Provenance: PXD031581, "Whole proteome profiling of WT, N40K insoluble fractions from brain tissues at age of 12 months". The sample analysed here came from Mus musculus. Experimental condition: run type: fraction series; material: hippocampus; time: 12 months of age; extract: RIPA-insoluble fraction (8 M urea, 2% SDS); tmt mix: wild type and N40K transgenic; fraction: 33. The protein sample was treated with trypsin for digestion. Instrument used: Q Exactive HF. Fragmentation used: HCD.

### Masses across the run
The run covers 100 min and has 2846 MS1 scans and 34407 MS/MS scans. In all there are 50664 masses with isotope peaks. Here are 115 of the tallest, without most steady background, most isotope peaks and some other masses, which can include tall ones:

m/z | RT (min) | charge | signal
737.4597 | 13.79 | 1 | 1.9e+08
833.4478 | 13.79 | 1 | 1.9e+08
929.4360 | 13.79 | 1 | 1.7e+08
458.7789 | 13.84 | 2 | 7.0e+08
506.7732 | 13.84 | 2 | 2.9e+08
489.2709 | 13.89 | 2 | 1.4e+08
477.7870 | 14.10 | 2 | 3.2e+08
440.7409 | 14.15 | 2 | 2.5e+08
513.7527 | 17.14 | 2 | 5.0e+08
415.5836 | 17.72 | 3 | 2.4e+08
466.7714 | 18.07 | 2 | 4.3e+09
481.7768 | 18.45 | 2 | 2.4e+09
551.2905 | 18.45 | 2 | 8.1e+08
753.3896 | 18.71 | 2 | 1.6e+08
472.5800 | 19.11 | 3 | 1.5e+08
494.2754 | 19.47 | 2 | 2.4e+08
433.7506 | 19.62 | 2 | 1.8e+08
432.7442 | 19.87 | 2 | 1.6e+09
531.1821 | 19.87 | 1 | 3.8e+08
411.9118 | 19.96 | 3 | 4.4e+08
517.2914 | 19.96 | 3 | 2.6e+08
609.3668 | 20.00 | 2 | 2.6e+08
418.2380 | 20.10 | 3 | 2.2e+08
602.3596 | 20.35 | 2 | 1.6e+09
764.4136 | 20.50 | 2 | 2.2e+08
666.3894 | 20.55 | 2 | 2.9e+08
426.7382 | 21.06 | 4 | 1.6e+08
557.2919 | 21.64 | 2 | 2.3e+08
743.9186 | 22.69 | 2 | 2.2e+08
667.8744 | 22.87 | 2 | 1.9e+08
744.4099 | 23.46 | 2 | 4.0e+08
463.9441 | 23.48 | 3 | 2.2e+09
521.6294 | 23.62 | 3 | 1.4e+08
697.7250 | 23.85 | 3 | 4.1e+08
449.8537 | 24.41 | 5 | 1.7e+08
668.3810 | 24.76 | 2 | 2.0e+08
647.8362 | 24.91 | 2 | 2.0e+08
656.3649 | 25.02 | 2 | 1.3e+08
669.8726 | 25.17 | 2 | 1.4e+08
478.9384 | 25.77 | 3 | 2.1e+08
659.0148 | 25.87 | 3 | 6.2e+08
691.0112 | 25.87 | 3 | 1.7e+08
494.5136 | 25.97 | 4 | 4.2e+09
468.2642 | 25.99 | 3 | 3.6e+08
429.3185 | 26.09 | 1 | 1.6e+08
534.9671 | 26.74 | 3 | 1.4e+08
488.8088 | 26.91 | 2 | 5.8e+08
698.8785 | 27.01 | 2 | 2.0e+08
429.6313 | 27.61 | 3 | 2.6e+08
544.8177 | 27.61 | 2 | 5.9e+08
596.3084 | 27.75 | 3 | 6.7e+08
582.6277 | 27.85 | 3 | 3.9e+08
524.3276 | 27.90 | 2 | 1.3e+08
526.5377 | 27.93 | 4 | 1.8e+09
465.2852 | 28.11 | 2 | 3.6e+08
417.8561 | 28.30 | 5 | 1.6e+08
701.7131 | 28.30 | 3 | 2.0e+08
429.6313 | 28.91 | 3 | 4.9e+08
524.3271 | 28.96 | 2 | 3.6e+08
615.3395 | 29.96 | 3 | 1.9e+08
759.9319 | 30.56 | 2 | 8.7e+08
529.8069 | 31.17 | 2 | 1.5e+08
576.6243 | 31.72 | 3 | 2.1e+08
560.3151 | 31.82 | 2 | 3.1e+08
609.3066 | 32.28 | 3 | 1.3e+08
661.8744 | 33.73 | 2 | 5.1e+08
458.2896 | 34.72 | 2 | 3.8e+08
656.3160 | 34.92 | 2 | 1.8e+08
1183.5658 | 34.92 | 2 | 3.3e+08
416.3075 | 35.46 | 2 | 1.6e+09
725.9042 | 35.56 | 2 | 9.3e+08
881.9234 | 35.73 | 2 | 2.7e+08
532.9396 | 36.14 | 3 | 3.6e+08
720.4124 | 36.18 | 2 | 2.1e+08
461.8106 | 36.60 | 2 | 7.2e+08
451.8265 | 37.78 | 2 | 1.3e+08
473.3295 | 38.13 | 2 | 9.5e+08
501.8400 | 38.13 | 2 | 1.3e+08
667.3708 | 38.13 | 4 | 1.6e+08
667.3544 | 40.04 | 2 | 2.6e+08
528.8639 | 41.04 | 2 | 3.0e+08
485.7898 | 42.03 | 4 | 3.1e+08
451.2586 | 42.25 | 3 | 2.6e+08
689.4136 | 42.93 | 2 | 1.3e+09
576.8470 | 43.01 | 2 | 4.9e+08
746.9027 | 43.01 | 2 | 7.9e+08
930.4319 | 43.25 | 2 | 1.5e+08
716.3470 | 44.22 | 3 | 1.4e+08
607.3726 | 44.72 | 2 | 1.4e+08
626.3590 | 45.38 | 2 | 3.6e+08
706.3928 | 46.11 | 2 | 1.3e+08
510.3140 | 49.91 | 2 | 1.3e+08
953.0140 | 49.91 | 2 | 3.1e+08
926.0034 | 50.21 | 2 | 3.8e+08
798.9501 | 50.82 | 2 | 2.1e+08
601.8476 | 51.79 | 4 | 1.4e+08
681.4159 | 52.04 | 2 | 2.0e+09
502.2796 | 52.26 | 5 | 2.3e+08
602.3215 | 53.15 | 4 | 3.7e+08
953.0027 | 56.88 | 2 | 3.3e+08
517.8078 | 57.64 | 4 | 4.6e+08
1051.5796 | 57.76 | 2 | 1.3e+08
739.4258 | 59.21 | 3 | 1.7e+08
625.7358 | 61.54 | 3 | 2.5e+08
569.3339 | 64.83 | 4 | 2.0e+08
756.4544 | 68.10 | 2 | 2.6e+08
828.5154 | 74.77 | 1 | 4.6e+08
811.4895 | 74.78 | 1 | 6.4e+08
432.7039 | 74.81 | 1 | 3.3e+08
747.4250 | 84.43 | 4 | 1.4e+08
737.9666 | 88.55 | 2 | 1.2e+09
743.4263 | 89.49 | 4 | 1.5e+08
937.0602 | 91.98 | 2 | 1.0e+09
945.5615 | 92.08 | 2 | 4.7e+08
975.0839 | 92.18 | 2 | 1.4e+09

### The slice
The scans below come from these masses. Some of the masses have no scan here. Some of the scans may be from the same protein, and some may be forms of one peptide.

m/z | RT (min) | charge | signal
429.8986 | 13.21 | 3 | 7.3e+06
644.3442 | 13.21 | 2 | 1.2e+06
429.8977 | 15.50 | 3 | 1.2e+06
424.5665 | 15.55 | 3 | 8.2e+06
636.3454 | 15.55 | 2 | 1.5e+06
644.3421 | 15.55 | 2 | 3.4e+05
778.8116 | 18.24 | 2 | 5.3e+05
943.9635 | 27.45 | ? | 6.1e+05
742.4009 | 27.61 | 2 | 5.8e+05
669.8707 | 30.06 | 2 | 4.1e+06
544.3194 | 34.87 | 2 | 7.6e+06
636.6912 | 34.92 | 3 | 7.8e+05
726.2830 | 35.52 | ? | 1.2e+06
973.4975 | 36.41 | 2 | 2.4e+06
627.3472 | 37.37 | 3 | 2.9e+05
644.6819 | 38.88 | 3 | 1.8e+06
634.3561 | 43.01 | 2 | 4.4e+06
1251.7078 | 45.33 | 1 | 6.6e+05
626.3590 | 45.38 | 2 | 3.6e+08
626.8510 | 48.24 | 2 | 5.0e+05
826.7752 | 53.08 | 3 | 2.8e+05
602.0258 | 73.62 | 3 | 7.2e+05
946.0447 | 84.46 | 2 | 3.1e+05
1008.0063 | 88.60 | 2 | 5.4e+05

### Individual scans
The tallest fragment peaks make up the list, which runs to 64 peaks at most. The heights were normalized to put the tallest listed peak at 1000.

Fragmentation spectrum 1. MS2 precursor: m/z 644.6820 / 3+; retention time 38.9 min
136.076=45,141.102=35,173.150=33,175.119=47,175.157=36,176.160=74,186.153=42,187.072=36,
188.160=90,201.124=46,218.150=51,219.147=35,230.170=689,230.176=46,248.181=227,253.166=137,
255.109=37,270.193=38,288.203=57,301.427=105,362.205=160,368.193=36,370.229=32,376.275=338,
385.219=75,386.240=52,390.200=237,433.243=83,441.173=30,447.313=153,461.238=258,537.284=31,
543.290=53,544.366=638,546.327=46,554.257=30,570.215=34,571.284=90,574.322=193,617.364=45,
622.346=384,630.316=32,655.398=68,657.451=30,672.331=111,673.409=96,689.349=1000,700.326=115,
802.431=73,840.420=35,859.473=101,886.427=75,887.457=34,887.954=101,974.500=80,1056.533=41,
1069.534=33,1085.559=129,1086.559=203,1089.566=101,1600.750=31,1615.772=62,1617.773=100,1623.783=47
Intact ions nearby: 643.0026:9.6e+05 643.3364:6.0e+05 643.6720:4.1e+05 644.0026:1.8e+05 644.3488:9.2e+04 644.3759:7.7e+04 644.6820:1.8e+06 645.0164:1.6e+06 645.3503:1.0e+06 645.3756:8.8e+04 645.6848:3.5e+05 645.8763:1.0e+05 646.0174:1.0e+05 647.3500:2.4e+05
Explained peaks: 376.275 y_1; 447.313 y_2; 544.366 y_3; 673.409 y_4; 859.473 y_6; 974.500 y_7; 622.346 y_9^2; 390.200 b_1; 461.238 b_2; 574.322 b_3; 689.349 b_4; 802.431 b_5; 537.284 b_7^2; 630.316 b_9^2; 655.398 y_4-H2O; 1056.533 b_7-NH3; 362.205 a_1; 433.243 a_2; 546.327 a_3; 187.072 internal GE; 270.193 internal LR; 385.219 internal DLR; 230.170 whole tag
First choice: [+229.1629]-C[+57.0215]ALDLRDGEEPAK[+229.1629] [99%]
From: Arylsulfatase B (Arsb, P50429)

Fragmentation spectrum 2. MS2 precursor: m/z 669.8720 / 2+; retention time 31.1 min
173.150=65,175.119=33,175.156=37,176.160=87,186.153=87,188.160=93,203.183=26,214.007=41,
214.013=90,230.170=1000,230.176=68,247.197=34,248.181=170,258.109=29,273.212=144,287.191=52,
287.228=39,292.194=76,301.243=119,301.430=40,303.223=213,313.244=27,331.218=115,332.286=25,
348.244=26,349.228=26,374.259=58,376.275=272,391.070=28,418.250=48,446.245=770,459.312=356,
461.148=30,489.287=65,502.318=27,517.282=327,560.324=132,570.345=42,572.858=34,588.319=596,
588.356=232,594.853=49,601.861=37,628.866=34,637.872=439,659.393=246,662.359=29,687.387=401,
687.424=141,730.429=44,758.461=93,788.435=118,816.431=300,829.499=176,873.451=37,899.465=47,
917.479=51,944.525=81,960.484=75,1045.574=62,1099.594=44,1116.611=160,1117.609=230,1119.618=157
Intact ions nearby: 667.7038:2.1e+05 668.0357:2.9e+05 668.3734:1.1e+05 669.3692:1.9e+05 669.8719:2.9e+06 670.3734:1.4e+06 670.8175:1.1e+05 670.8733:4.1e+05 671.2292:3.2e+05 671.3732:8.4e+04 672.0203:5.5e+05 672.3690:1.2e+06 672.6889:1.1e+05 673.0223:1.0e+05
Explained peaks: 376.275 y_1; 331.218 b_1; 446.245 b_2; 517.282 b_3; 588.319 b_4; 687.387 b_5; 816.431 b_6; 459.312 y_2-CH4SO; 588.356 y_3-CH4SO; 687.424 y_4-CH4SO; 758.461 y_5-CH4SO; 829.499 y_6-CH4SO; 944.525 y_7-CH4SO; 899.465 b_7-CH4SO; 303.223 a_1; 418.250 a_2; 489.287 a_3; 560.324 a_4; 659.393 a_5; 788.435 a_6; 637.872 precursor-CH4SO^2; 258.109 internal DAA; 230.170 whole tag
First choice: [+229.1629]-TDAAVEM[+15.9949]K[+229.1629] [99%]
From: Drebrin (Dbn1, Q9QXS6)

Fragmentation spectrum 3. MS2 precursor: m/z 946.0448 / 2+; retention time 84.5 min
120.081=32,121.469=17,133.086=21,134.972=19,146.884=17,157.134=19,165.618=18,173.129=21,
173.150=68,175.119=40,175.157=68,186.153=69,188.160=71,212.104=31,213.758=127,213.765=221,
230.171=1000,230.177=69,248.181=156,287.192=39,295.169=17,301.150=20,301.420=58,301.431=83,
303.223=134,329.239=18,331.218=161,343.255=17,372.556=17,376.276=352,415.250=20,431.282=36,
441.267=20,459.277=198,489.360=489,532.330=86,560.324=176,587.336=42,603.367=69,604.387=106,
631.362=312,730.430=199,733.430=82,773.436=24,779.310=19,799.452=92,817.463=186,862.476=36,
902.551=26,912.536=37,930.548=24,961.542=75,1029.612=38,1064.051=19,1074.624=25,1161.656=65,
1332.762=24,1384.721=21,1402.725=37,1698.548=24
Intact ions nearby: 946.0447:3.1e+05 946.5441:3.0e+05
Explained peaks: 376.276 y_1; 489.360 y_2; 604.387 y_3; 733.430 y_4; 862.476 y_5; 961.542 y_6; 1074.624 y_7; 1161.656 y_8; 331.218 b_1; 459.277 b_2; 560.324 b_3; 631.362 b_4; 730.430 b_5; 817.463 b_6; 930.548 b_7; 1029.612 b_8; 1402.725 b_11; 441.267 b_2-H2O; 799.452 b_6-H2O; 912.536 b_7-H2O; 1384.721 b_11-H2O; 303.223 a_1; 431.282 a_2; 532.330 a_3; 603.367 a_4; 902.551 a_7; 301.150 internal QTA; 230.171 whole tag
First choice: [+229.1629]-TQTAVSIVEEDLK[+229.1629] [99%]
From: Transport and Golgi organization protein 1 homolog (Mia3, Q8BI84)

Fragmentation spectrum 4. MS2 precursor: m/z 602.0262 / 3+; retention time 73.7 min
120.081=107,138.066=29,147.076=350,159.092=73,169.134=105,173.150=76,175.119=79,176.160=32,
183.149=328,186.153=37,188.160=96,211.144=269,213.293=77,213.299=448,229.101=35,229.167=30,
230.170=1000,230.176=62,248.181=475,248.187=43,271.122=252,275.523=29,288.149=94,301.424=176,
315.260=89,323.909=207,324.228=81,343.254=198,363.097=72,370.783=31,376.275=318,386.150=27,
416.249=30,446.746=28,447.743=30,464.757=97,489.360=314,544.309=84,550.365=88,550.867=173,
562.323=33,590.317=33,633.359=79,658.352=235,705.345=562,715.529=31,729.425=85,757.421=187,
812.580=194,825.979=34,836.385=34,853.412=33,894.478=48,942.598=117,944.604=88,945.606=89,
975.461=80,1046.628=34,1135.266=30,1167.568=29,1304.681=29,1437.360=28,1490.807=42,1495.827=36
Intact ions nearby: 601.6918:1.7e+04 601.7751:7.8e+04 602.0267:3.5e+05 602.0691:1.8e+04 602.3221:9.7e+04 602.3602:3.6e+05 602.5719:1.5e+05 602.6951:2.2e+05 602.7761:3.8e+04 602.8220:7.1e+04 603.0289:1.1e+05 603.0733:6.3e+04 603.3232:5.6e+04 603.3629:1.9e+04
Explained peaks: 376.275 y_1; 489.360 y_2; 715.529 y_4; 812.580 y_5; 550.365 y_7^2; 343.254 b_1; 590.317 b_3; 705.345 b_4; 836.385 b_5; 658.352 b_9^2; 975.461 b_6-NH3; 315.260 a_1; 562.323 a_3; 324.228 internal PLI; 363.097 internal SC[+57.0215]D; 230.170 whole tag
First choice: [+229.1629]-LSC[+57.0215]DMRPLILK[+229.1629] [99%]
From: Focadhesin (Focad, A2AKG8)

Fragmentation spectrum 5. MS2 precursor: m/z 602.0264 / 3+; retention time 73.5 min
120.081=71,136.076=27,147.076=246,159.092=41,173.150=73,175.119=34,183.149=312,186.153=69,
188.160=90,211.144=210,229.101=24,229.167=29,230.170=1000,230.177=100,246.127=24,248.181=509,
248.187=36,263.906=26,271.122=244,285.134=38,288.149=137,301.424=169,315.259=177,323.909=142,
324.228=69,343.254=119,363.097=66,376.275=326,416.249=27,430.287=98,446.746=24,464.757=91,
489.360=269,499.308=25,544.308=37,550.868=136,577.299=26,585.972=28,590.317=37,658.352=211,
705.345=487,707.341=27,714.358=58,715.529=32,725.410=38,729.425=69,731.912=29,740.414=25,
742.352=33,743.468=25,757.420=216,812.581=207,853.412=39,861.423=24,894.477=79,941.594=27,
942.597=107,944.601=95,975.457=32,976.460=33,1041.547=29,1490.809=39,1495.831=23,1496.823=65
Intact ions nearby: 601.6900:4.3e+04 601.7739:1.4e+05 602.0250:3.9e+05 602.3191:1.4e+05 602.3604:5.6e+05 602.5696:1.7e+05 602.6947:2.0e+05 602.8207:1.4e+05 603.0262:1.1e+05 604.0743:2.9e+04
The same precursor as scan 4 and at about the same time. Recurring here: that scan's b_1, b_3, b_4, b_9^2, y_1, y_2, y_4 and y_5.
Explained peaks: 376.275 y_1; 489.360 y_2; 715.529 y_4; 812.581 y_5; 343.254 b_1; 430.287 b_2; 590.317 b_3; 705.345 b_4; 658.352 b_9^2; 975.457 b_6-NH3; 315.259 a_1; 324.228 internal PLI; 363.097 internal SC[+57.0215]D; 230.170 whole tag; 976.460 b_6-NH3 iso1
First choice: [+229.1629]-LSC[+57.0215]DMRPLILK[+229.1629] [99%]
From: Focadhesin (Focad, A2AKG8)

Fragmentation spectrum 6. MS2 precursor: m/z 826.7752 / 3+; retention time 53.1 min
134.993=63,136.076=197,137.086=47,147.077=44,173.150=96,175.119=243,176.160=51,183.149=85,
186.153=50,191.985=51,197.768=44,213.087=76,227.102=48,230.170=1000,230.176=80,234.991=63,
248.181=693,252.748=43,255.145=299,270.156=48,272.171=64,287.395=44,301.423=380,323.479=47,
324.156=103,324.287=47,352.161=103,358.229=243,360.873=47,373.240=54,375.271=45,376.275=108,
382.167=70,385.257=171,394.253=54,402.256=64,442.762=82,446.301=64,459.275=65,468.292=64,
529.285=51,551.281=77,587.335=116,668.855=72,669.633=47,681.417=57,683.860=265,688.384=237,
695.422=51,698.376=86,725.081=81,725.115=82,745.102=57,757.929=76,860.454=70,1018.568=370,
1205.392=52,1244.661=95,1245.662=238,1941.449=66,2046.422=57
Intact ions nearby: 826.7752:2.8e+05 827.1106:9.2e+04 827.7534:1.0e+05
Explained peaks: 175.119 y_1; 272.171 y_2; 385.257 y_3; 358.229 b_1; 459.275 b_2; 587.335 b_3; 688.384 b_4; 698.376 b_10^2; 255.145 y_2-NH3; 468.292 y_4-CH4SO; 695.422 y_6-CH4SO; 1018.568 y_9-CH4SO; 1244.661 y_11-CH4SO; 324.156 internal PEP; 551.281 internal PPEVQ; 230.170 whole tag; 1245.662 y_11-CH4SO iso1
First choice: [+229.1629]-QTQTPDRLPEPPEVQM[+15.9949]LPR selected as M+1 [50%]; or [+229.1629]-QTQTPDRLPEP[+15.9949]PEVQMLPR selected as M+1 [20%]; or [+229.1629]-QTQTPDRLPEPP[+15.9949]EVQMLPR selected as M+1 [15%]
From: CDKN1A interacting zinc finger protein 1 (Ciz1, Q8VEH2)

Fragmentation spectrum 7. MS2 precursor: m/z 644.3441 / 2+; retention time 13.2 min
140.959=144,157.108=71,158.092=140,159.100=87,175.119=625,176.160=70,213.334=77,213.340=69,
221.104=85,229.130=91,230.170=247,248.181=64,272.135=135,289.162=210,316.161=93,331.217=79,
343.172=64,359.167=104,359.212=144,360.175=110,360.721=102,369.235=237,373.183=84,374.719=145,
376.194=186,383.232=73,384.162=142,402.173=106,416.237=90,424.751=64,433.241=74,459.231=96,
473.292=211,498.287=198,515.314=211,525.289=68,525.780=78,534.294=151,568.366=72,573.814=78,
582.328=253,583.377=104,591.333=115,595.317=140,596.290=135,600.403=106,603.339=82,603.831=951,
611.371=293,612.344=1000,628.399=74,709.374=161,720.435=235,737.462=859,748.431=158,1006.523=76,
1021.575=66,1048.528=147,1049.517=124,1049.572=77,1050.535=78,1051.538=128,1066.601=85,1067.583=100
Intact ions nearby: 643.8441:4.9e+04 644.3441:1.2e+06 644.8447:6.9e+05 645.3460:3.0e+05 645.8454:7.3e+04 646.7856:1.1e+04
Explained peaks: 175.119 y_1; 289.162 y_2; 376.194 y_3; 359.212 b_1; 515.314 b_2; 628.399 b_3; 383.232 b_4^2; 157.108 y_1-H2O; 158.092 y_1-NH3; 272.135 y_2-NH3; 359.167 y_3-NH3; 459.231 y_4-CH4SO; 596.290 y_5-CH4SO; 709.374 y_6-CH4SO; 498.287 b_2-NH3; 611.371 b_3-NH3; 748.431 b_4-NH3; 374.719 b_4-NH3^2; 1049.572 b_7-CH4SO; 331.217 a_1; 600.403 a_3; 612.344 precursor-CH4SO^2; 230.170 whole tag
First choice: [+229.1629]-ERLHM[+15.9949]SNR [99%]
From: Ras/Rap GTPase-activating protein SynGAP (Syngap1, F6SEU4)

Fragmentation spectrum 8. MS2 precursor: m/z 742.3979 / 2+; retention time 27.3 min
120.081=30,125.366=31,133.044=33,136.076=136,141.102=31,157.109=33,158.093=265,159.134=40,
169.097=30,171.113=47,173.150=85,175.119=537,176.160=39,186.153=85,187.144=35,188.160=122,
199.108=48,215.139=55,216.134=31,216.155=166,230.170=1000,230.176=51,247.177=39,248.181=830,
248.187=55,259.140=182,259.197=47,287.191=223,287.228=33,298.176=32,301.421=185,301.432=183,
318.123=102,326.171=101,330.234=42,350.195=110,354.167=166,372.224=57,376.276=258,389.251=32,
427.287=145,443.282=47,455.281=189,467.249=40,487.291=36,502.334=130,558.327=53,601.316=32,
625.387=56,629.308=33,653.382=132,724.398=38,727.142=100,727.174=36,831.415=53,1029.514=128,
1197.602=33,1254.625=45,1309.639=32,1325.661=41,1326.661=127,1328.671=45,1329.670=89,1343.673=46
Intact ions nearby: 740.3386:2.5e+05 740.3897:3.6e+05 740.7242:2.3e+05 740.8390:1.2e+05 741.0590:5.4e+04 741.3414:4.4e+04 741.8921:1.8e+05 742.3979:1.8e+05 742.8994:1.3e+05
Explained peaks: 175.119 y_1; 831.415 y_7; 1029.514 y_9; 1197.602 y_11; 287.191 b_1; 455.281 b_3; 653.382 b_5; 157.109 y_1-H2O; 158.093 y_1-NH3; 318.123 y_2-NH3; 259.197 a_1; 427.287 a_3; 625.387 a_5; 298.176 internal PTV; 133.044 C(cam) immonium; 230.170 whole tag
First choice: [+229.1629]-GPAPTPTVQAC[+57.0215]R [50%]
From: Dapper homolog 3 (Dact3, Q0PHV7), if the peptide is right

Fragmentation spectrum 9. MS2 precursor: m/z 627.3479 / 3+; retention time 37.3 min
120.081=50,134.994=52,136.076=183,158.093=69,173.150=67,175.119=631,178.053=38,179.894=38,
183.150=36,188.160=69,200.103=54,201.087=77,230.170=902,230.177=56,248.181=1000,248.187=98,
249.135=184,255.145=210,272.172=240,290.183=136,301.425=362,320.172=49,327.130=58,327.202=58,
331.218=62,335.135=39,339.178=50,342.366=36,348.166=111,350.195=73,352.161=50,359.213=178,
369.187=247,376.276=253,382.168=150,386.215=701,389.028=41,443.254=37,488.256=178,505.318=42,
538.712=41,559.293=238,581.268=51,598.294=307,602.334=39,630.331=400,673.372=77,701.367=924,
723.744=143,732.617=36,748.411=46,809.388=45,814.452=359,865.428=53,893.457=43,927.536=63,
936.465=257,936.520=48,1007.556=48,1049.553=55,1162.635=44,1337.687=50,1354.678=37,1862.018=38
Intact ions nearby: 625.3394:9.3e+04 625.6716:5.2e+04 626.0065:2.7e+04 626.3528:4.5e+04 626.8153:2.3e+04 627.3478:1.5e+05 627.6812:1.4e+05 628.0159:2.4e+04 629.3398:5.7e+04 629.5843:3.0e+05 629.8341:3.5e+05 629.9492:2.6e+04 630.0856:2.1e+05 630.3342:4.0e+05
Explained peaks: 175.119 y_1; 272.172 y_2; 386.215 y_3; 598.294 y_5; 359.213 b_1; 488.256 b_2; 559.293 b_3; 630.331 b_4; 701.367 b_5; 814.452 b_6; 927.536 b_7; 158.093 y_1-NH3; 255.145 y_2-NH3; 369.187 y_3-NH3; 581.268 y_5-NH3; 865.428 y_7-NH3; 936.465 y_8-NH3; 1049.553 y_9-NH3; 1162.635 y_10-NH3; 331.218 a_1; 602.334 a_4; 673.372 a_5; 200.103 internal AQ; 201.087 internal EA; 327.130 internal PDN; 327.202 internal AAAI; 230.170 whole tag
First choice: [+229.1629]-EEAAAIIAQRPDNPR [99%]
From: Drebrin (Dbn1, Q9QXS6)

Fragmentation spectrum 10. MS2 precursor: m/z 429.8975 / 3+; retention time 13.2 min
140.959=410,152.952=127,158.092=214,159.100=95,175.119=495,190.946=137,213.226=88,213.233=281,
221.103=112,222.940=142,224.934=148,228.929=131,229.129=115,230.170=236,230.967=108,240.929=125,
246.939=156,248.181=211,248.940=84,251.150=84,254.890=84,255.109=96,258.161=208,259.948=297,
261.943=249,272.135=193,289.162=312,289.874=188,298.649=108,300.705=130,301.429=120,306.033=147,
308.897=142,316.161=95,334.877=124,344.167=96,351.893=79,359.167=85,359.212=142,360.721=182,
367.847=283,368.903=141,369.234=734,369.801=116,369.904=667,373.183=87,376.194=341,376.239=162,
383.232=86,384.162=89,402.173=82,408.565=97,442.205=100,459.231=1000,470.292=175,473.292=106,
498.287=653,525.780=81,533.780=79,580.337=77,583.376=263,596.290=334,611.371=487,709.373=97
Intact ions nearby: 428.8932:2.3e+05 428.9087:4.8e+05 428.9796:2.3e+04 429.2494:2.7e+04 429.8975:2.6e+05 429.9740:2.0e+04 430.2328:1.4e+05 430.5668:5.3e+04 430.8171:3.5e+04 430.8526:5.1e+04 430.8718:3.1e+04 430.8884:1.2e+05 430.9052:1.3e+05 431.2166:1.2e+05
Same neutral mass as scan 7, in a different charge state and at about the same time. Shared peaks include that scan's b_1, b_4^2, y_1, y_2 and y_3.
Explained peaks: 175.119 y_1; 289.162 y_2; 376.194 y_3; 359.212 b_1; 258.161 b_2^2; 383.232 b_4^2; 158.092 y_1-NH3; 272.135 y_2-NH3; 359.167 y_3-NH3; 459.231 y_4-CH4SO; 596.290 y_5-CH4SO; 709.373 y_6-CH4SO; 498.287 b_2-NH3; 611.371 b_3-NH3; 408.565 precursor-CH4SO^3; 230.170 whole tag
First choice: [+229.1629]-ERLHM[+15.9949]SNR [99%]
From: Ras/Rap GTPase-activating protein SynGAP (Syngap1, F6SEU4)

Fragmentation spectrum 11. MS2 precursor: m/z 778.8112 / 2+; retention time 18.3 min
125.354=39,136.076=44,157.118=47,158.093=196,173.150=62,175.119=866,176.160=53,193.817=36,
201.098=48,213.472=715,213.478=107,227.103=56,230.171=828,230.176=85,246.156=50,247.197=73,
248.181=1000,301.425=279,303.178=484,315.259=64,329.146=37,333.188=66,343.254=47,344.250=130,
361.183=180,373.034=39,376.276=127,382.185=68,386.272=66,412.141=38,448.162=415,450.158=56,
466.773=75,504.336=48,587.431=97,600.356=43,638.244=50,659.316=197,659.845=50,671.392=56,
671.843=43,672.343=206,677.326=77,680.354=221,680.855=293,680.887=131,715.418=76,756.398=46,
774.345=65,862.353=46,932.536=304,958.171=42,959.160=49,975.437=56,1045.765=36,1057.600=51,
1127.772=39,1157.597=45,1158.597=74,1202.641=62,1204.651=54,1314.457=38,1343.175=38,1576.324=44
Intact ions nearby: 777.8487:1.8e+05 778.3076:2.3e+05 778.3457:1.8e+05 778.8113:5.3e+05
Explained peaks: -
First choice: unknown

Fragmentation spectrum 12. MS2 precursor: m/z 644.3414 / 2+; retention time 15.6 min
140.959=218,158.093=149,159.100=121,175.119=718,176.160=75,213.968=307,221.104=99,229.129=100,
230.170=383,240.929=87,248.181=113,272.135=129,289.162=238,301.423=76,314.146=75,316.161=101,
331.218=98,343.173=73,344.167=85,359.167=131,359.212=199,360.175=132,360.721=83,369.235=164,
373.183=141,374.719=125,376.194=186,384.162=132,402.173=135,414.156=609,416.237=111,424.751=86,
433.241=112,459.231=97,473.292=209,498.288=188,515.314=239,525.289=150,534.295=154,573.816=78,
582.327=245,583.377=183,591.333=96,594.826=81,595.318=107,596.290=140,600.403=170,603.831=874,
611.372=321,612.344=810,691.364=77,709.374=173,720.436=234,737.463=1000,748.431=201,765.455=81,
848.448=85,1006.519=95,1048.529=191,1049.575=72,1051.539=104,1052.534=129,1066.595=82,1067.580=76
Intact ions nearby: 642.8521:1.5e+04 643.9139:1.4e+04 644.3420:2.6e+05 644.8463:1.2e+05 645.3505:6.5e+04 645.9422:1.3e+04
Same neutral mass as scan 10, in a different charge state, but 2 min later. Shared peaks include scan 10's b_1, y_1, y_2 and y_3.
Explained peaks: 175.119 y_1; 289.162 y_2; 376.194 y_3; 359.212 b_1; 515.314 b_2; 765.455 b_4; 158.093 y_1-NH3; 272.135 y_2-NH3; 359.167 y_3-NH3; 459.231 y_4-CH4SO; 596.290 y_5-CH4SO; 709.374 y_6-CH4SO; 498.288 b_2-NH3; 611.372 b_3-NH3; 748.431 b_4-NH3; 374.719 b_4-NH3^2; 1049.575 b_7-CH4SO; 331.218 a_1; 600.403 a_3; 737.463 a_4; 612.344 precursor-CH4SO^2; 230.170 whole tag
First choice: [+229.1629]-ERLHM[+15.9949]SNR [99%]
From: Ras/Rap GTPase-activating protein SynGAP (Syngap1, F6SEU4)

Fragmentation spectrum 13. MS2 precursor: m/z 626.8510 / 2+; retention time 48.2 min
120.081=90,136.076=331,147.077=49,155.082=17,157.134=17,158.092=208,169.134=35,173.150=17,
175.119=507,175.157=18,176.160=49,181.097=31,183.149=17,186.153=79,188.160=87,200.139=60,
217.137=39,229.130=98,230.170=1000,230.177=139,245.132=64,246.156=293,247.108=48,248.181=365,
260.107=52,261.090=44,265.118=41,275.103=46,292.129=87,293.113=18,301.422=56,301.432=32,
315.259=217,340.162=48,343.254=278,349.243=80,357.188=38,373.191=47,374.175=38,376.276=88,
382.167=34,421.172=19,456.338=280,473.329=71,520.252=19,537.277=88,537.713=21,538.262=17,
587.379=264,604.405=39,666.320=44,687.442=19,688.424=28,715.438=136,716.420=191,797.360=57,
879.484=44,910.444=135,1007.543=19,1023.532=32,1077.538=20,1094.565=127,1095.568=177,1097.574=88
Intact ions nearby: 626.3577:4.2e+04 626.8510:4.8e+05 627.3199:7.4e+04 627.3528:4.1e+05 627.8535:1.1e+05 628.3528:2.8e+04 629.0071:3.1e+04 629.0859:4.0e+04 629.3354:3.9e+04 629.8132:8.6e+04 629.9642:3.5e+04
Explained peaks: 175.119 y_1; 246.156 y_2; 537.277 y_4; 666.320 y_5; 797.360 y_6; 910.444 y_7; 343.254 b_1; 456.338 b_2; 587.379 b_3; 716.420 b_4; 879.484 b_5; 1007.543 b_6; 158.092 y_1-NH3; 229.130 y_2-NH3; 357.188 y_3-NH3; 520.252 y_4-NH3; 315.259 a_1; 688.424 a_4; 217.137 internal LM-CO; 245.132 internal LM; 261.090 internal MQ[+0.9840]; 265.118 internal Q[+0.9840]Y-CO; 292.129 internal YQ; 293.113 internal Q[+0.9840]Y; 374.175 internal LMQ[+0.9840]; 421.172 internal Q[+0.9840]YQ; 136.076 Y immonium; 230.170 whole tag
First choice: [+229.1629]-ILMQ[+0.9840]YQAR [99%]
From: Ras/Rap GTPase-activating protein SynGAP (Syngap1, F6SEU4)

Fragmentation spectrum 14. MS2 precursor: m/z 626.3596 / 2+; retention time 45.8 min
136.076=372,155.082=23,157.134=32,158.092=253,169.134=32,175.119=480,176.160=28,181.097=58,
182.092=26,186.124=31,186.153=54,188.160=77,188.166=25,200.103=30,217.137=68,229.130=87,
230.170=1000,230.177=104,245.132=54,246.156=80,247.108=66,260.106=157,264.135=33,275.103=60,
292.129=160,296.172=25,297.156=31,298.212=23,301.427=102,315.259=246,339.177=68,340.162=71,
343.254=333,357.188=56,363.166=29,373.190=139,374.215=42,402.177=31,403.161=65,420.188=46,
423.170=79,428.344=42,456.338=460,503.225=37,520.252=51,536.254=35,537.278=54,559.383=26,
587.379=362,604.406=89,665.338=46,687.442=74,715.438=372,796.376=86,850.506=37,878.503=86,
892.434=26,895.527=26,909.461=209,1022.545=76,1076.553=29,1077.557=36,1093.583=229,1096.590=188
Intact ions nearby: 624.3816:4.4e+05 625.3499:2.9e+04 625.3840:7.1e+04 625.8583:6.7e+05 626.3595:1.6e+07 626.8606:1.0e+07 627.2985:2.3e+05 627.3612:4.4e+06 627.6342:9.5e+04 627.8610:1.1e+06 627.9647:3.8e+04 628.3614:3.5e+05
Compared with scan 13, the neutral mass is about 0.98 Da lighter. Shared peaks include that scan's b_1, b_2, b_3, y_1, y_2 and y_4. Moved by the same mass: scan 13's b_4 to 715.438, b_5 to 878.503, y_5 to 665.338, y_6 to 796.376, y_7 to 909.461.
Explained peaks: 175.119 y_1; 246.156 y_2; 374.215 y_3; 537.278 y_4; 665.338 y_5; 796.376 y_6; 909.461 y_7; 343.254 b_1; 456.338 b_2; 587.379 b_3; 715.438 b_4; 878.503 b_5; 158.092 y_1-NH3; 229.130 y_2-NH3; 357.188 y_3-NH3; 520.252 y_4-NH3; 892.434 y_7-NH3; 315.259 a_1; 428.344 a_2; 559.383 a_3; 687.442 a_4; 850.506 a_5; 200.103 internal QA; 217.137 internal LM-CO; 245.132 internal LM; 260.106 internal MQ; 264.135 internal QY-CO; 292.129 internal QY; 363.166 internal YQA; 373.190 internal LMQ; 420.188 internal QYQ; 423.170 internal MQY; 536.254 internal LMQY; 136.076 Y immonium; 230.170 whole tag
First choice: [+229.1629]-ILMQYQAR [99%]
From: Ras/Rap GTPase-activating protein SynGAP (Syngap1, F6SEU4)

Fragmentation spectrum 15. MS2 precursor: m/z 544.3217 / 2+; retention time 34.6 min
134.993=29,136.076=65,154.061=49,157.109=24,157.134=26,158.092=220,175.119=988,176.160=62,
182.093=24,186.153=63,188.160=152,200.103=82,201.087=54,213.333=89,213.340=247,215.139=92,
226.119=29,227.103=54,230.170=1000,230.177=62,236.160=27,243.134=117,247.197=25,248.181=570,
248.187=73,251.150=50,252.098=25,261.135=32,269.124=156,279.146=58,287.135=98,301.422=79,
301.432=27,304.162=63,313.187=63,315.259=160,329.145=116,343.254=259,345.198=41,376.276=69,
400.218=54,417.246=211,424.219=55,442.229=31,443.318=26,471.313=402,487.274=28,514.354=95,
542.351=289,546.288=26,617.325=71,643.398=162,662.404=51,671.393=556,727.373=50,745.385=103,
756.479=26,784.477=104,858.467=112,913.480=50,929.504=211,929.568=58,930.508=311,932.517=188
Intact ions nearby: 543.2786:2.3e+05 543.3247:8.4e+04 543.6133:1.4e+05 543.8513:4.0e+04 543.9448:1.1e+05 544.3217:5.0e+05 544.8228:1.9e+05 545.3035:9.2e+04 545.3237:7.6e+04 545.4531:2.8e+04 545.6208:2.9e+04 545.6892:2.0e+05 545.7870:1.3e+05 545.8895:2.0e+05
Explained peaks: 175.119 y_1; 304.162 y_2; 417.246 y_3; 546.288 y_4; 617.325 y_5; 745.385 y_6; 343.254 b_1; 471.313 b_2; 542.351 b_3; 671.393 b_4; 784.477 b_5; 157.109 y_1-H2O; 158.092 y_1-NH3; 287.135 y_2-NH3; 400.218 y_3-NH3; 727.373 y_6-H2O; 315.259 a_1; 443.318 a_2; 514.354 a_3; 643.398 a_4; 756.479 a_5; 200.103 internal QA; 201.087 internal AE; 215.139 internal EL-CO; 243.134 internal EL; 329.145 internal QAE; 442.229 internal QAEL; 230.170 whole tag
First choice: [+229.1629]-LQAELER [80%]; or [+229.1629]-IQAELER [20%]
From: F-box only protein 41 (Fbxo41, Q6NS60) (or a close relative)

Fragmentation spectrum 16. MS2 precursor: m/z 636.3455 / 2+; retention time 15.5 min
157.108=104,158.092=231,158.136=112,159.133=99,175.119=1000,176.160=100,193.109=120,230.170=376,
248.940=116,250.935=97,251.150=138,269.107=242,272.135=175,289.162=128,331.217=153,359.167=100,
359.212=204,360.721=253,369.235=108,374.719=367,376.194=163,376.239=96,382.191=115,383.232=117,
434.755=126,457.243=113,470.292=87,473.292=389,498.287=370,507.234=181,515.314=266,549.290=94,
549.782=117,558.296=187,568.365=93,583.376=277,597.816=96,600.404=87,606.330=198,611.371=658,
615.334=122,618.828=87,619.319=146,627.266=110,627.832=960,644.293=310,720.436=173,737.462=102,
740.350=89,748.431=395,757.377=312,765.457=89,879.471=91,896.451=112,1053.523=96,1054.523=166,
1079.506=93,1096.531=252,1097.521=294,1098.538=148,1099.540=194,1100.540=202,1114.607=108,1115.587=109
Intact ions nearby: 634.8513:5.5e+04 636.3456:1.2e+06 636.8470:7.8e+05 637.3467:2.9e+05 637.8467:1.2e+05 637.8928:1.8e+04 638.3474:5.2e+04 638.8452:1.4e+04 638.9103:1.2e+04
Compared with scan 12, this peptide measures about 15.99 Da lighter. Recurring here: that scan's b_1, b_2, b_4, y_1, y_2 and y_3.
Explained peaks: 175.119 y_1; 289.162 y_2; 376.194 y_3; 507.234 y_4; 644.293 y_5; 757.377 y_6; 457.243 y_7^2; 359.212 b_1; 515.314 b_2; 765.457 b_4; 383.232 b_4^2; 549.290 b_7^2; 157.108 y_1-H2O; 158.092 y_1-NH3; 272.135 y_2-NH3; 359.167 y_3-NH3; 627.266 y_5-NH3; 740.350 y_6-NH3; 896.451 y_7-NH3; 498.287 b_2-NH3; 611.371 b_3-NH3; 748.431 b_4-NH3; 374.719 b_4-NH3^2; 879.471 b_5-NH3; 331.217 a_1; 600.404 a_3; 737.462 a_4; 627.832 precursor-NH3^2; 251.150 internal LH; 269.107 internal HM; 382.191 internal LHM; 230.170 whole tag
First choice: [+229.1629]-ERLHMSNR [99%]
From: Ras/Rap GTPase-activating protein SynGAP (Syngap1, F6SEU4)

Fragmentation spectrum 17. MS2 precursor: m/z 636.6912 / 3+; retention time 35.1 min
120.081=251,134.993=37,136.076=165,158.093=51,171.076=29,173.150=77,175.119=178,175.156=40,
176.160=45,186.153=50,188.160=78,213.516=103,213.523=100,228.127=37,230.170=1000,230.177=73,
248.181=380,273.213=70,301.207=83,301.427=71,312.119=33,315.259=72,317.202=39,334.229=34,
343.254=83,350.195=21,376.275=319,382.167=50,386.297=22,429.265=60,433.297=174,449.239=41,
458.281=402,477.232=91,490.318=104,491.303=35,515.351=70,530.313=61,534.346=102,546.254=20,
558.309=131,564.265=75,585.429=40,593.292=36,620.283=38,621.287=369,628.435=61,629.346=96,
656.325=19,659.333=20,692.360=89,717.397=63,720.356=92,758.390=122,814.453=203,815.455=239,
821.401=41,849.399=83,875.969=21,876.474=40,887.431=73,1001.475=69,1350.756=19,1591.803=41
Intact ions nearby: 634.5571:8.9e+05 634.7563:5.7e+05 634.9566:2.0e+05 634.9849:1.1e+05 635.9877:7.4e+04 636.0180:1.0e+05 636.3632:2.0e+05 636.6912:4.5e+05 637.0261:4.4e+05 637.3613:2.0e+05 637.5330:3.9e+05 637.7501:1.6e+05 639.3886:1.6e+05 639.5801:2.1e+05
Explained peaks: 175.119 y_1; 1350.756 y_9; 301.207 b_1; 429.265 b_2; 558.309 b_3; 629.346 b_4; 758.390 b_5; 887.431 b_6; 1001.475 b_7; 158.093 y_1-NH3; 515.351 y_2-NH3; 628.435 y_3-NH3; 273.213 a_1; 530.313 a_3; 136.076 Y immonium; 230.170 whole tag
First choice: [+229.1629]-AQEAEENYVIK[+229.1629]R [99%]
From: Ecotropic viral integration site 5 like (Evi5l, H3BKQ3)

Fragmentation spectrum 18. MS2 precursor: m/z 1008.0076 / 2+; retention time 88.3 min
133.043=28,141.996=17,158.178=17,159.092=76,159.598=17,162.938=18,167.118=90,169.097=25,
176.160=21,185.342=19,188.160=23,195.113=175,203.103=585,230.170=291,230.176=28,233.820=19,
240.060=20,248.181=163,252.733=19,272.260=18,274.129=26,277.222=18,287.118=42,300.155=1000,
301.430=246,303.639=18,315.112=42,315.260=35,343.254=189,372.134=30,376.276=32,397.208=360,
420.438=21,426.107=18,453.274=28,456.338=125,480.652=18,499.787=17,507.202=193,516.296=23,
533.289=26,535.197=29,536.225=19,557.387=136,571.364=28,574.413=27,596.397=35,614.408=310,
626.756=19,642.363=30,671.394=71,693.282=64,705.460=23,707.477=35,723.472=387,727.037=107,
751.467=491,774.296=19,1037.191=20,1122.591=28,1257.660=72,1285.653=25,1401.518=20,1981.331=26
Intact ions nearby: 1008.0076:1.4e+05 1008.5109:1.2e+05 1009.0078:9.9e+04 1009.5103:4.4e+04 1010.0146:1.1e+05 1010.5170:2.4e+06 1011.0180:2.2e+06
Explained peaks: 203.103 y_2; 300.155 y_3; 397.208 y_4; 343.254 b_1; 456.338 b_2; 557.387 b_3; 614.408 b_4; 751.467 b_5; 533.289 b_8^2; 1122.591 b_9; 1285.653 b_10; 596.397 b_4-H2O; 315.260 a_1; 723.472 a_5; 1257.660 a_10; 167.118 internal PP-CO; 195.113 internal PP; 315.112 internal PGC[+57.0215]; 372.134 internal PGC[+57.0215]G; 535.197 internal PGC[+57.0215]GY; 133.043 C(cam) immonium; 159.092 W immonium; 230.170 whole tag
First choice: [+229.1629]-LLTGHPGC[+57.0215]GYWFPPPS [99%]
From: Arylsulfatase B (Arsb, P50429)

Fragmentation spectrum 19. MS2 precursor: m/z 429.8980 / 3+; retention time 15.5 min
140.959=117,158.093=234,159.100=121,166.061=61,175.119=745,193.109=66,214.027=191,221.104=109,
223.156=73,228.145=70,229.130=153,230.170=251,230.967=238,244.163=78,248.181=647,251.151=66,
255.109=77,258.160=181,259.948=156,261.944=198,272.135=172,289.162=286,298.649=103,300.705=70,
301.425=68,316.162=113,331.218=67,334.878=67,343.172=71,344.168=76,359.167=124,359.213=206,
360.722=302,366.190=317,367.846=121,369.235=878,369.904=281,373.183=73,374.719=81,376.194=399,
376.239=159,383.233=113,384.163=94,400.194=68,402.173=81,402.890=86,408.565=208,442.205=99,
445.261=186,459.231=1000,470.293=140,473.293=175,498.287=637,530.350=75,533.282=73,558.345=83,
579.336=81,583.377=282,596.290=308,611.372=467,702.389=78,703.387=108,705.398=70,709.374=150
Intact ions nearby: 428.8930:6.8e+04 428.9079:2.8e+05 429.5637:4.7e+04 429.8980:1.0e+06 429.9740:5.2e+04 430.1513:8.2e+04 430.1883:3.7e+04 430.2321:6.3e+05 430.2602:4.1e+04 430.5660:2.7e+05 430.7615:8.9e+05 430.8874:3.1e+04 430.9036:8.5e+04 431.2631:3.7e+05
The same neutral mass as scan 7, in a different charge state, but 2 min later. The peaks in common include scan 7's b_1, b_4^2, y_1, y_2 and y_3.
Explained peaks: 175.119 y_1; 289.162 y_2; 376.194 y_3; 359.213 b_1; 258.160 b_2^2; 383.233 b_4^2; 158.093 y_1-NH3; 272.135 y_2-NH3; 359.167 y_3-NH3; 459.231 y_4-CH4SO; 596.290 y_5-CH4SO; 709.374 y_6-CH4SO; 498.287 b_2-NH3; 611.372 b_3-NH3; 374.719 b_4-NH3^2; 331.218 a_1; 408.565 precursor-CH4SO^3; 230.170 whole tag
First choice: [+229.1629]-ERLHM[+15.9949]SNR [99%]
From: Ras/Rap GTPase-activating protein SynGAP (Syngap1, F6SEU4)

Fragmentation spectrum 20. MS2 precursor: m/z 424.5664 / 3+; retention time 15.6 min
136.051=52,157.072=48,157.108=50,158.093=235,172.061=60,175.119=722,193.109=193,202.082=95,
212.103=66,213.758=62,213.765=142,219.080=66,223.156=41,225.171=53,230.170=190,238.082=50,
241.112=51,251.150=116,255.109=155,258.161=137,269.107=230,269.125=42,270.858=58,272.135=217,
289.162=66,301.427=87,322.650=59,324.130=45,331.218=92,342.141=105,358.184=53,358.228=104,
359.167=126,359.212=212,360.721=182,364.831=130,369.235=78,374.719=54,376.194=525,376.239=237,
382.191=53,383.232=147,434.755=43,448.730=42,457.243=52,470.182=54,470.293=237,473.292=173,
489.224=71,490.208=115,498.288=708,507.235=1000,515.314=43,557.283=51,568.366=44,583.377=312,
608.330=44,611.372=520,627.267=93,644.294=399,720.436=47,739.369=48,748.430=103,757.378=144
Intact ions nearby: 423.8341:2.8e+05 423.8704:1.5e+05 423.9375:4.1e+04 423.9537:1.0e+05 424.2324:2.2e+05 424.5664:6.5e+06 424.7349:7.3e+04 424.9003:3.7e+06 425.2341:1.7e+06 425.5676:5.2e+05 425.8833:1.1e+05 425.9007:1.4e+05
The same neutral mass as scan 16, at another charge and at about the same time. Shared peaks include scan 16's b_4^2, y_1, y_2, y_3, y_4, y_5, y_6 and y_7^2.
Explained peaks: 175.119 y_1; 289.162 y_2; 376.194 y_3; 507.235 y_4; 644.294 y_5; 322.650 y_5^2; 757.378 y_6; 457.243 y_7^2; 359.212 b_1; 515.314 b_2; 258.161 b_2^2; 383.232 b_4^2; 157.108 y_1-H2O; 158.093 y_1-NH3; 272.135 y_2-NH3; 358.184 y_3-H2O; 359.167 y_3-NH3; 489.224 y_4-H2O; 490.208 y_4-NH3; 627.267 y_5-NH3; 739.369 y_6-H2O; 448.730 y_7-NH3^2; 498.288 b_2-NH3; 611.372 b_3-NH3; 748.430 b_4-NH3; 374.719 b_4-NH3^2; 331.218 a_1; 202.082 internal SN; 219.080 internal MS; 223.156 internal LH-CO; 241.112 internal HM-CO; 251.150 internal LH; 269.107 internal HM; 382.191 internal LHM; 470.182 internal HMSN; 230.170 whole tag
First choice: [+229.1629]-ERLHMSNR [99%]
From: Ras/Rap GTPase-activating protein SynGAP (Syngap1, F6SEU4)

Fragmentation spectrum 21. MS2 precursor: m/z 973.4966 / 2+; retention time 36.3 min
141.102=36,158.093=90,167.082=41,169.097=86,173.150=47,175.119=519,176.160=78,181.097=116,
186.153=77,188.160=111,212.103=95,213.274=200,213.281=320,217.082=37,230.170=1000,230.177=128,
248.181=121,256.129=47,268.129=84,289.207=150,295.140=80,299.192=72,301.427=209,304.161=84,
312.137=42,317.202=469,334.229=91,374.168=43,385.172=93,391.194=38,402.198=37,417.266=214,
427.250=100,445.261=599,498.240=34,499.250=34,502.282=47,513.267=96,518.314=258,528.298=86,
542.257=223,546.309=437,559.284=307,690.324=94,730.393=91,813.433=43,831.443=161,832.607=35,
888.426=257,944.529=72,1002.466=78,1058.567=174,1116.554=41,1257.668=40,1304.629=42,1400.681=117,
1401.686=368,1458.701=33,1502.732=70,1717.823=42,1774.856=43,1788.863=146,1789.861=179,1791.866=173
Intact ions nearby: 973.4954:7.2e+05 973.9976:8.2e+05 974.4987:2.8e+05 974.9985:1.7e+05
Explained peaks: 175.119 y_1; 304.161 y_2; 391.194 y_3; 559.284 y_5; 690.324 y_6; 888.426 y_8; 1002.466 y_9; 1400.681 y_13; 317.202 b_1; 445.261 b_2; 546.309 b_3; 730.393 b_5; 831.443 b_6; 944.529 b_7; 1058.567 b_8; 158.093 y_1-NH3; 374.168 y_3-NH3; 542.257 y_5-NH3; 427.250 b_2-H2O; 528.298 b_3-H2O; 813.433 b_6-H2O; 289.207 a_1; 417.266 a_2; 518.314 a_3; 141.102 internal PA-CO; 169.097 internal PA; 212.103 internal NP; 217.082 internal SE; 256.129 internal PAS; 385.172 internal PASE; 498.240 internal PTMPA; 513.267 internal PSTLN; 230.170 whole tag
First choice: [+229.1629]-SQTPSTLNPTMPASER [99%]
From: Ras/Rap GTPase-activating protein SynGAP (Syngap1, F6SEU4)

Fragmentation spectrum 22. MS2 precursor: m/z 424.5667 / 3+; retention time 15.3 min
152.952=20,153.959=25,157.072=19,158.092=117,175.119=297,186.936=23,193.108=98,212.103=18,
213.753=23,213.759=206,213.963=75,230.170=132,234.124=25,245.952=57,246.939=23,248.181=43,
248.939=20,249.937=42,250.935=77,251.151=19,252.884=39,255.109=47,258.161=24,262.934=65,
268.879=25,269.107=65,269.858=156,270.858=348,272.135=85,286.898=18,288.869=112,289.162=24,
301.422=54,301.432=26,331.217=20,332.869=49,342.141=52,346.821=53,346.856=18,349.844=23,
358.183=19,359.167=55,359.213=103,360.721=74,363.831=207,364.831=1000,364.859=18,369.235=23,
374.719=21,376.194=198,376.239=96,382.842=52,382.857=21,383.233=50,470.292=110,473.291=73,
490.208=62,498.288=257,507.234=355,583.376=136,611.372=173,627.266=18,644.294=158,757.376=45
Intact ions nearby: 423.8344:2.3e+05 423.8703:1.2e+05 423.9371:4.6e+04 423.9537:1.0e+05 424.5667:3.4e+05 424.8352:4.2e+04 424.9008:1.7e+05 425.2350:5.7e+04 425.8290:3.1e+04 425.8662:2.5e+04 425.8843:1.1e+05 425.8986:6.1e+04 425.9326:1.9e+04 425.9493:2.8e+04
The same precursor as scan 20 and at about the same time. Recurring here: that scan's b_2^2, b_4^2, y_1, y_2, y_3, y_4, y_5 and y_6.
Explained peaks: 175.119 y_1; 289.162 y_2; 376.194 y_3; 507.234 y_4; 644.294 y_5; 757.376 y_6; 359.213 b_1; 258.161 b_2^2; 383.233 b_4^2; 158.092 y_1-NH3; 272.135 y_2-NH3; 358.183 y_3-H2O; 359.167 y_3-NH3; 490.208 y_4-NH3; 627.266 y_5-NH3; 498.288 b_2-NH3; 611.372 b_3-NH3; 374.719 b_4-NH3^2; 331.217 a_1; 230.170 whole tag
First choice: [+229.1629]-ERLHMSNR [99%]
From: Ras/Rap GTPase-activating protein SynGAP (Syngap1, F6SEU4)

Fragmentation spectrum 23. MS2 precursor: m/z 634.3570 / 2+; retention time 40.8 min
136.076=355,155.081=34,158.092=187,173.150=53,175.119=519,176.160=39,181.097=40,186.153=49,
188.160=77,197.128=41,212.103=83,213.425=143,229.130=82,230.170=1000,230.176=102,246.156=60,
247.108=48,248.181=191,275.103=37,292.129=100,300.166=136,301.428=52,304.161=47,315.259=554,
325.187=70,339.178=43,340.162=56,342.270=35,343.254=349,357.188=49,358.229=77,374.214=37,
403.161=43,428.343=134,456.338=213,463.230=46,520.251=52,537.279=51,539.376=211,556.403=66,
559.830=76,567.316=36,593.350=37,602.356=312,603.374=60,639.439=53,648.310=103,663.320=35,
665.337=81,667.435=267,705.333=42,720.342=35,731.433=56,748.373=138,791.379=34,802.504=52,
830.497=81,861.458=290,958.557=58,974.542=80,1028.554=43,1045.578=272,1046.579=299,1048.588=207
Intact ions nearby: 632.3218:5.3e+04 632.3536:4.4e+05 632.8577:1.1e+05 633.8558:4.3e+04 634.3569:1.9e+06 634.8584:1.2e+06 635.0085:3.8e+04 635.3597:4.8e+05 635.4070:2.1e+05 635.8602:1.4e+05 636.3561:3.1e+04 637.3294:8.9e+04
Relative to scan 14, this peptide measures about 15.99 Da heavier. Shared peaks include that scan's b_1, b_2, y_1, y_2, y_3, y_4 and y_5. Moved by the same mass: scan 14's b_3 to 603.374, b_4 to 731.433.
Explained peaks: 175.119 y_1; 246.156 y_2; 374.214 y_3; 537.279 y_4; 665.337 y_5; 463.230 y_7^2; 343.254 b_1; 456.338 b_2; 603.374 b_3; 731.433 b_4; 158.092 y_1-NH3; 229.130 y_2-NH3; 357.188 y_3-NH3; 520.251 y_4-NH3; 648.310 y_5-NH3; 748.373 y_6-CH4SO; 861.458 y_7-CH4SO; 539.376 b_3-CH4SO; 667.435 b_4-CH4SO; 830.497 b_5-CH4SO; 958.557 b_6-CH4SO; 315.259 a_1; 428.343 a_2; 602.356 precursor-CH4SO^2; 136.076 Y immonium; 230.170 whole tag
First choice: [+229.1629]-ILM[+15.9949]QYQAR [99%]
From: Ras/Rap GTPase-activating protein SynGAP (Syngap1, F6SEU4)

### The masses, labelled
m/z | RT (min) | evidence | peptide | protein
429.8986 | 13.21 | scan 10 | [+229.1629]-ERLHM[+15.9949]SNR | Syngap1
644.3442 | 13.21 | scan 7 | [+229.1629]-ERLHM[+15.9949]SNR | Syngap1
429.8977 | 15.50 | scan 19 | [+229.1629]-ERLHM[+15.9949]SNR | Syngap1
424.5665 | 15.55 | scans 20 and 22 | [+229.1629]-ERLHMSNR | Syngap1
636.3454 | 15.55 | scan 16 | [+229.1629]-ERLHMSNR | Syngap1
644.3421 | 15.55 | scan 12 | [+229.1629]-ERLHM[+15.9949]SNR | Syngap1
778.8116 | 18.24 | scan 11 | not assigned | -
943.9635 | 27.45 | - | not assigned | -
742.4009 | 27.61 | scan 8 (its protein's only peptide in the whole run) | [+229.1629]-GPAPTPTVQAC[+57.0215]R (only a guess) | Dact3, if the peptide is right (rests on one peptide)
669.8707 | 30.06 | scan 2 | [+229.1629]-TDAAVEM[+15.9949]K[+229.1629] | Dbn1
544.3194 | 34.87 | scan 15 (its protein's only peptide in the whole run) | [+229.1629]-LQAELER (I or L uncertain) | Fbxo41 (or a close relative) (rests on one peptide)
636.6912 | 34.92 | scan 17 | [+229.1629]-AQEAEENYVIK[+229.1629]R | Evi5l
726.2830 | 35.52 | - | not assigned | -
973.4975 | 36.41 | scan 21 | [+229.1629]-SQTPSTLNPTMPASER | Syngap1
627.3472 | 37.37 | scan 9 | [+229.1629]-EEAAAIIAQRPDNPR | Dbn1
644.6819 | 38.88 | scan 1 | [+229.1629]-C[+57.0215]ALDLRDGEEPAK[+229.1629] | Arsb
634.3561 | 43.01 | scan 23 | [+229.1629]-ILM[+15.9949]QYQAR | Syngap1
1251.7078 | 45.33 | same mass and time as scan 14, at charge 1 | [+229.1629]-ILMQYQAR | Syngap1
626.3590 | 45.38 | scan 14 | [+229.1629]-ILMQYQAR | Syngap1
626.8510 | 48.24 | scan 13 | [+229.1629]-ILMQ[+0.9840]YQAR | Syngap1
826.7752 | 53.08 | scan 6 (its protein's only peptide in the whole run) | [+229.1629]-QTQTPDRLPEPPEVQM[+15.9949]LPR selected as M+1 (site uncertain) | Ciz1 (rests on one peptide)
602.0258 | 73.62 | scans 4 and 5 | [+229.1629]-LSC[+57.0215]DMRPLILK[+229.1629] | Focad
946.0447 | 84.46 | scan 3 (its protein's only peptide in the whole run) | [+229.1629]-TQTAVSIVEEDLK[+229.1629] | Mia3 (rests on one peptide)
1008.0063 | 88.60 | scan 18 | [+229.1629]-LLTGHPGC[+57.0215]GYWFPPPS | Arsb

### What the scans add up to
- Scans 1 and 18: 2 peptides of Arylsulfatase B (Arsb, P50429). These scans cover residues 193-205 and 441-456 of its 534 residues.
- Scans 2 and 9: 2 peptides of Drebrin (Dbn1, Q9QXS6). These scans cover residues 166-173 and 277-291 of its 706 residues.
- Scans 7, 10, 12, 13, 14, 16, 19, 20, 21, 22 and 23: 3 peptides of Ras/Rap GTPase-activating protein SynGAP (Syngap1, F6SEU4). These scans cover residues 1135-1150, 1204-1211 and 1230-1237 of its 1340 residues.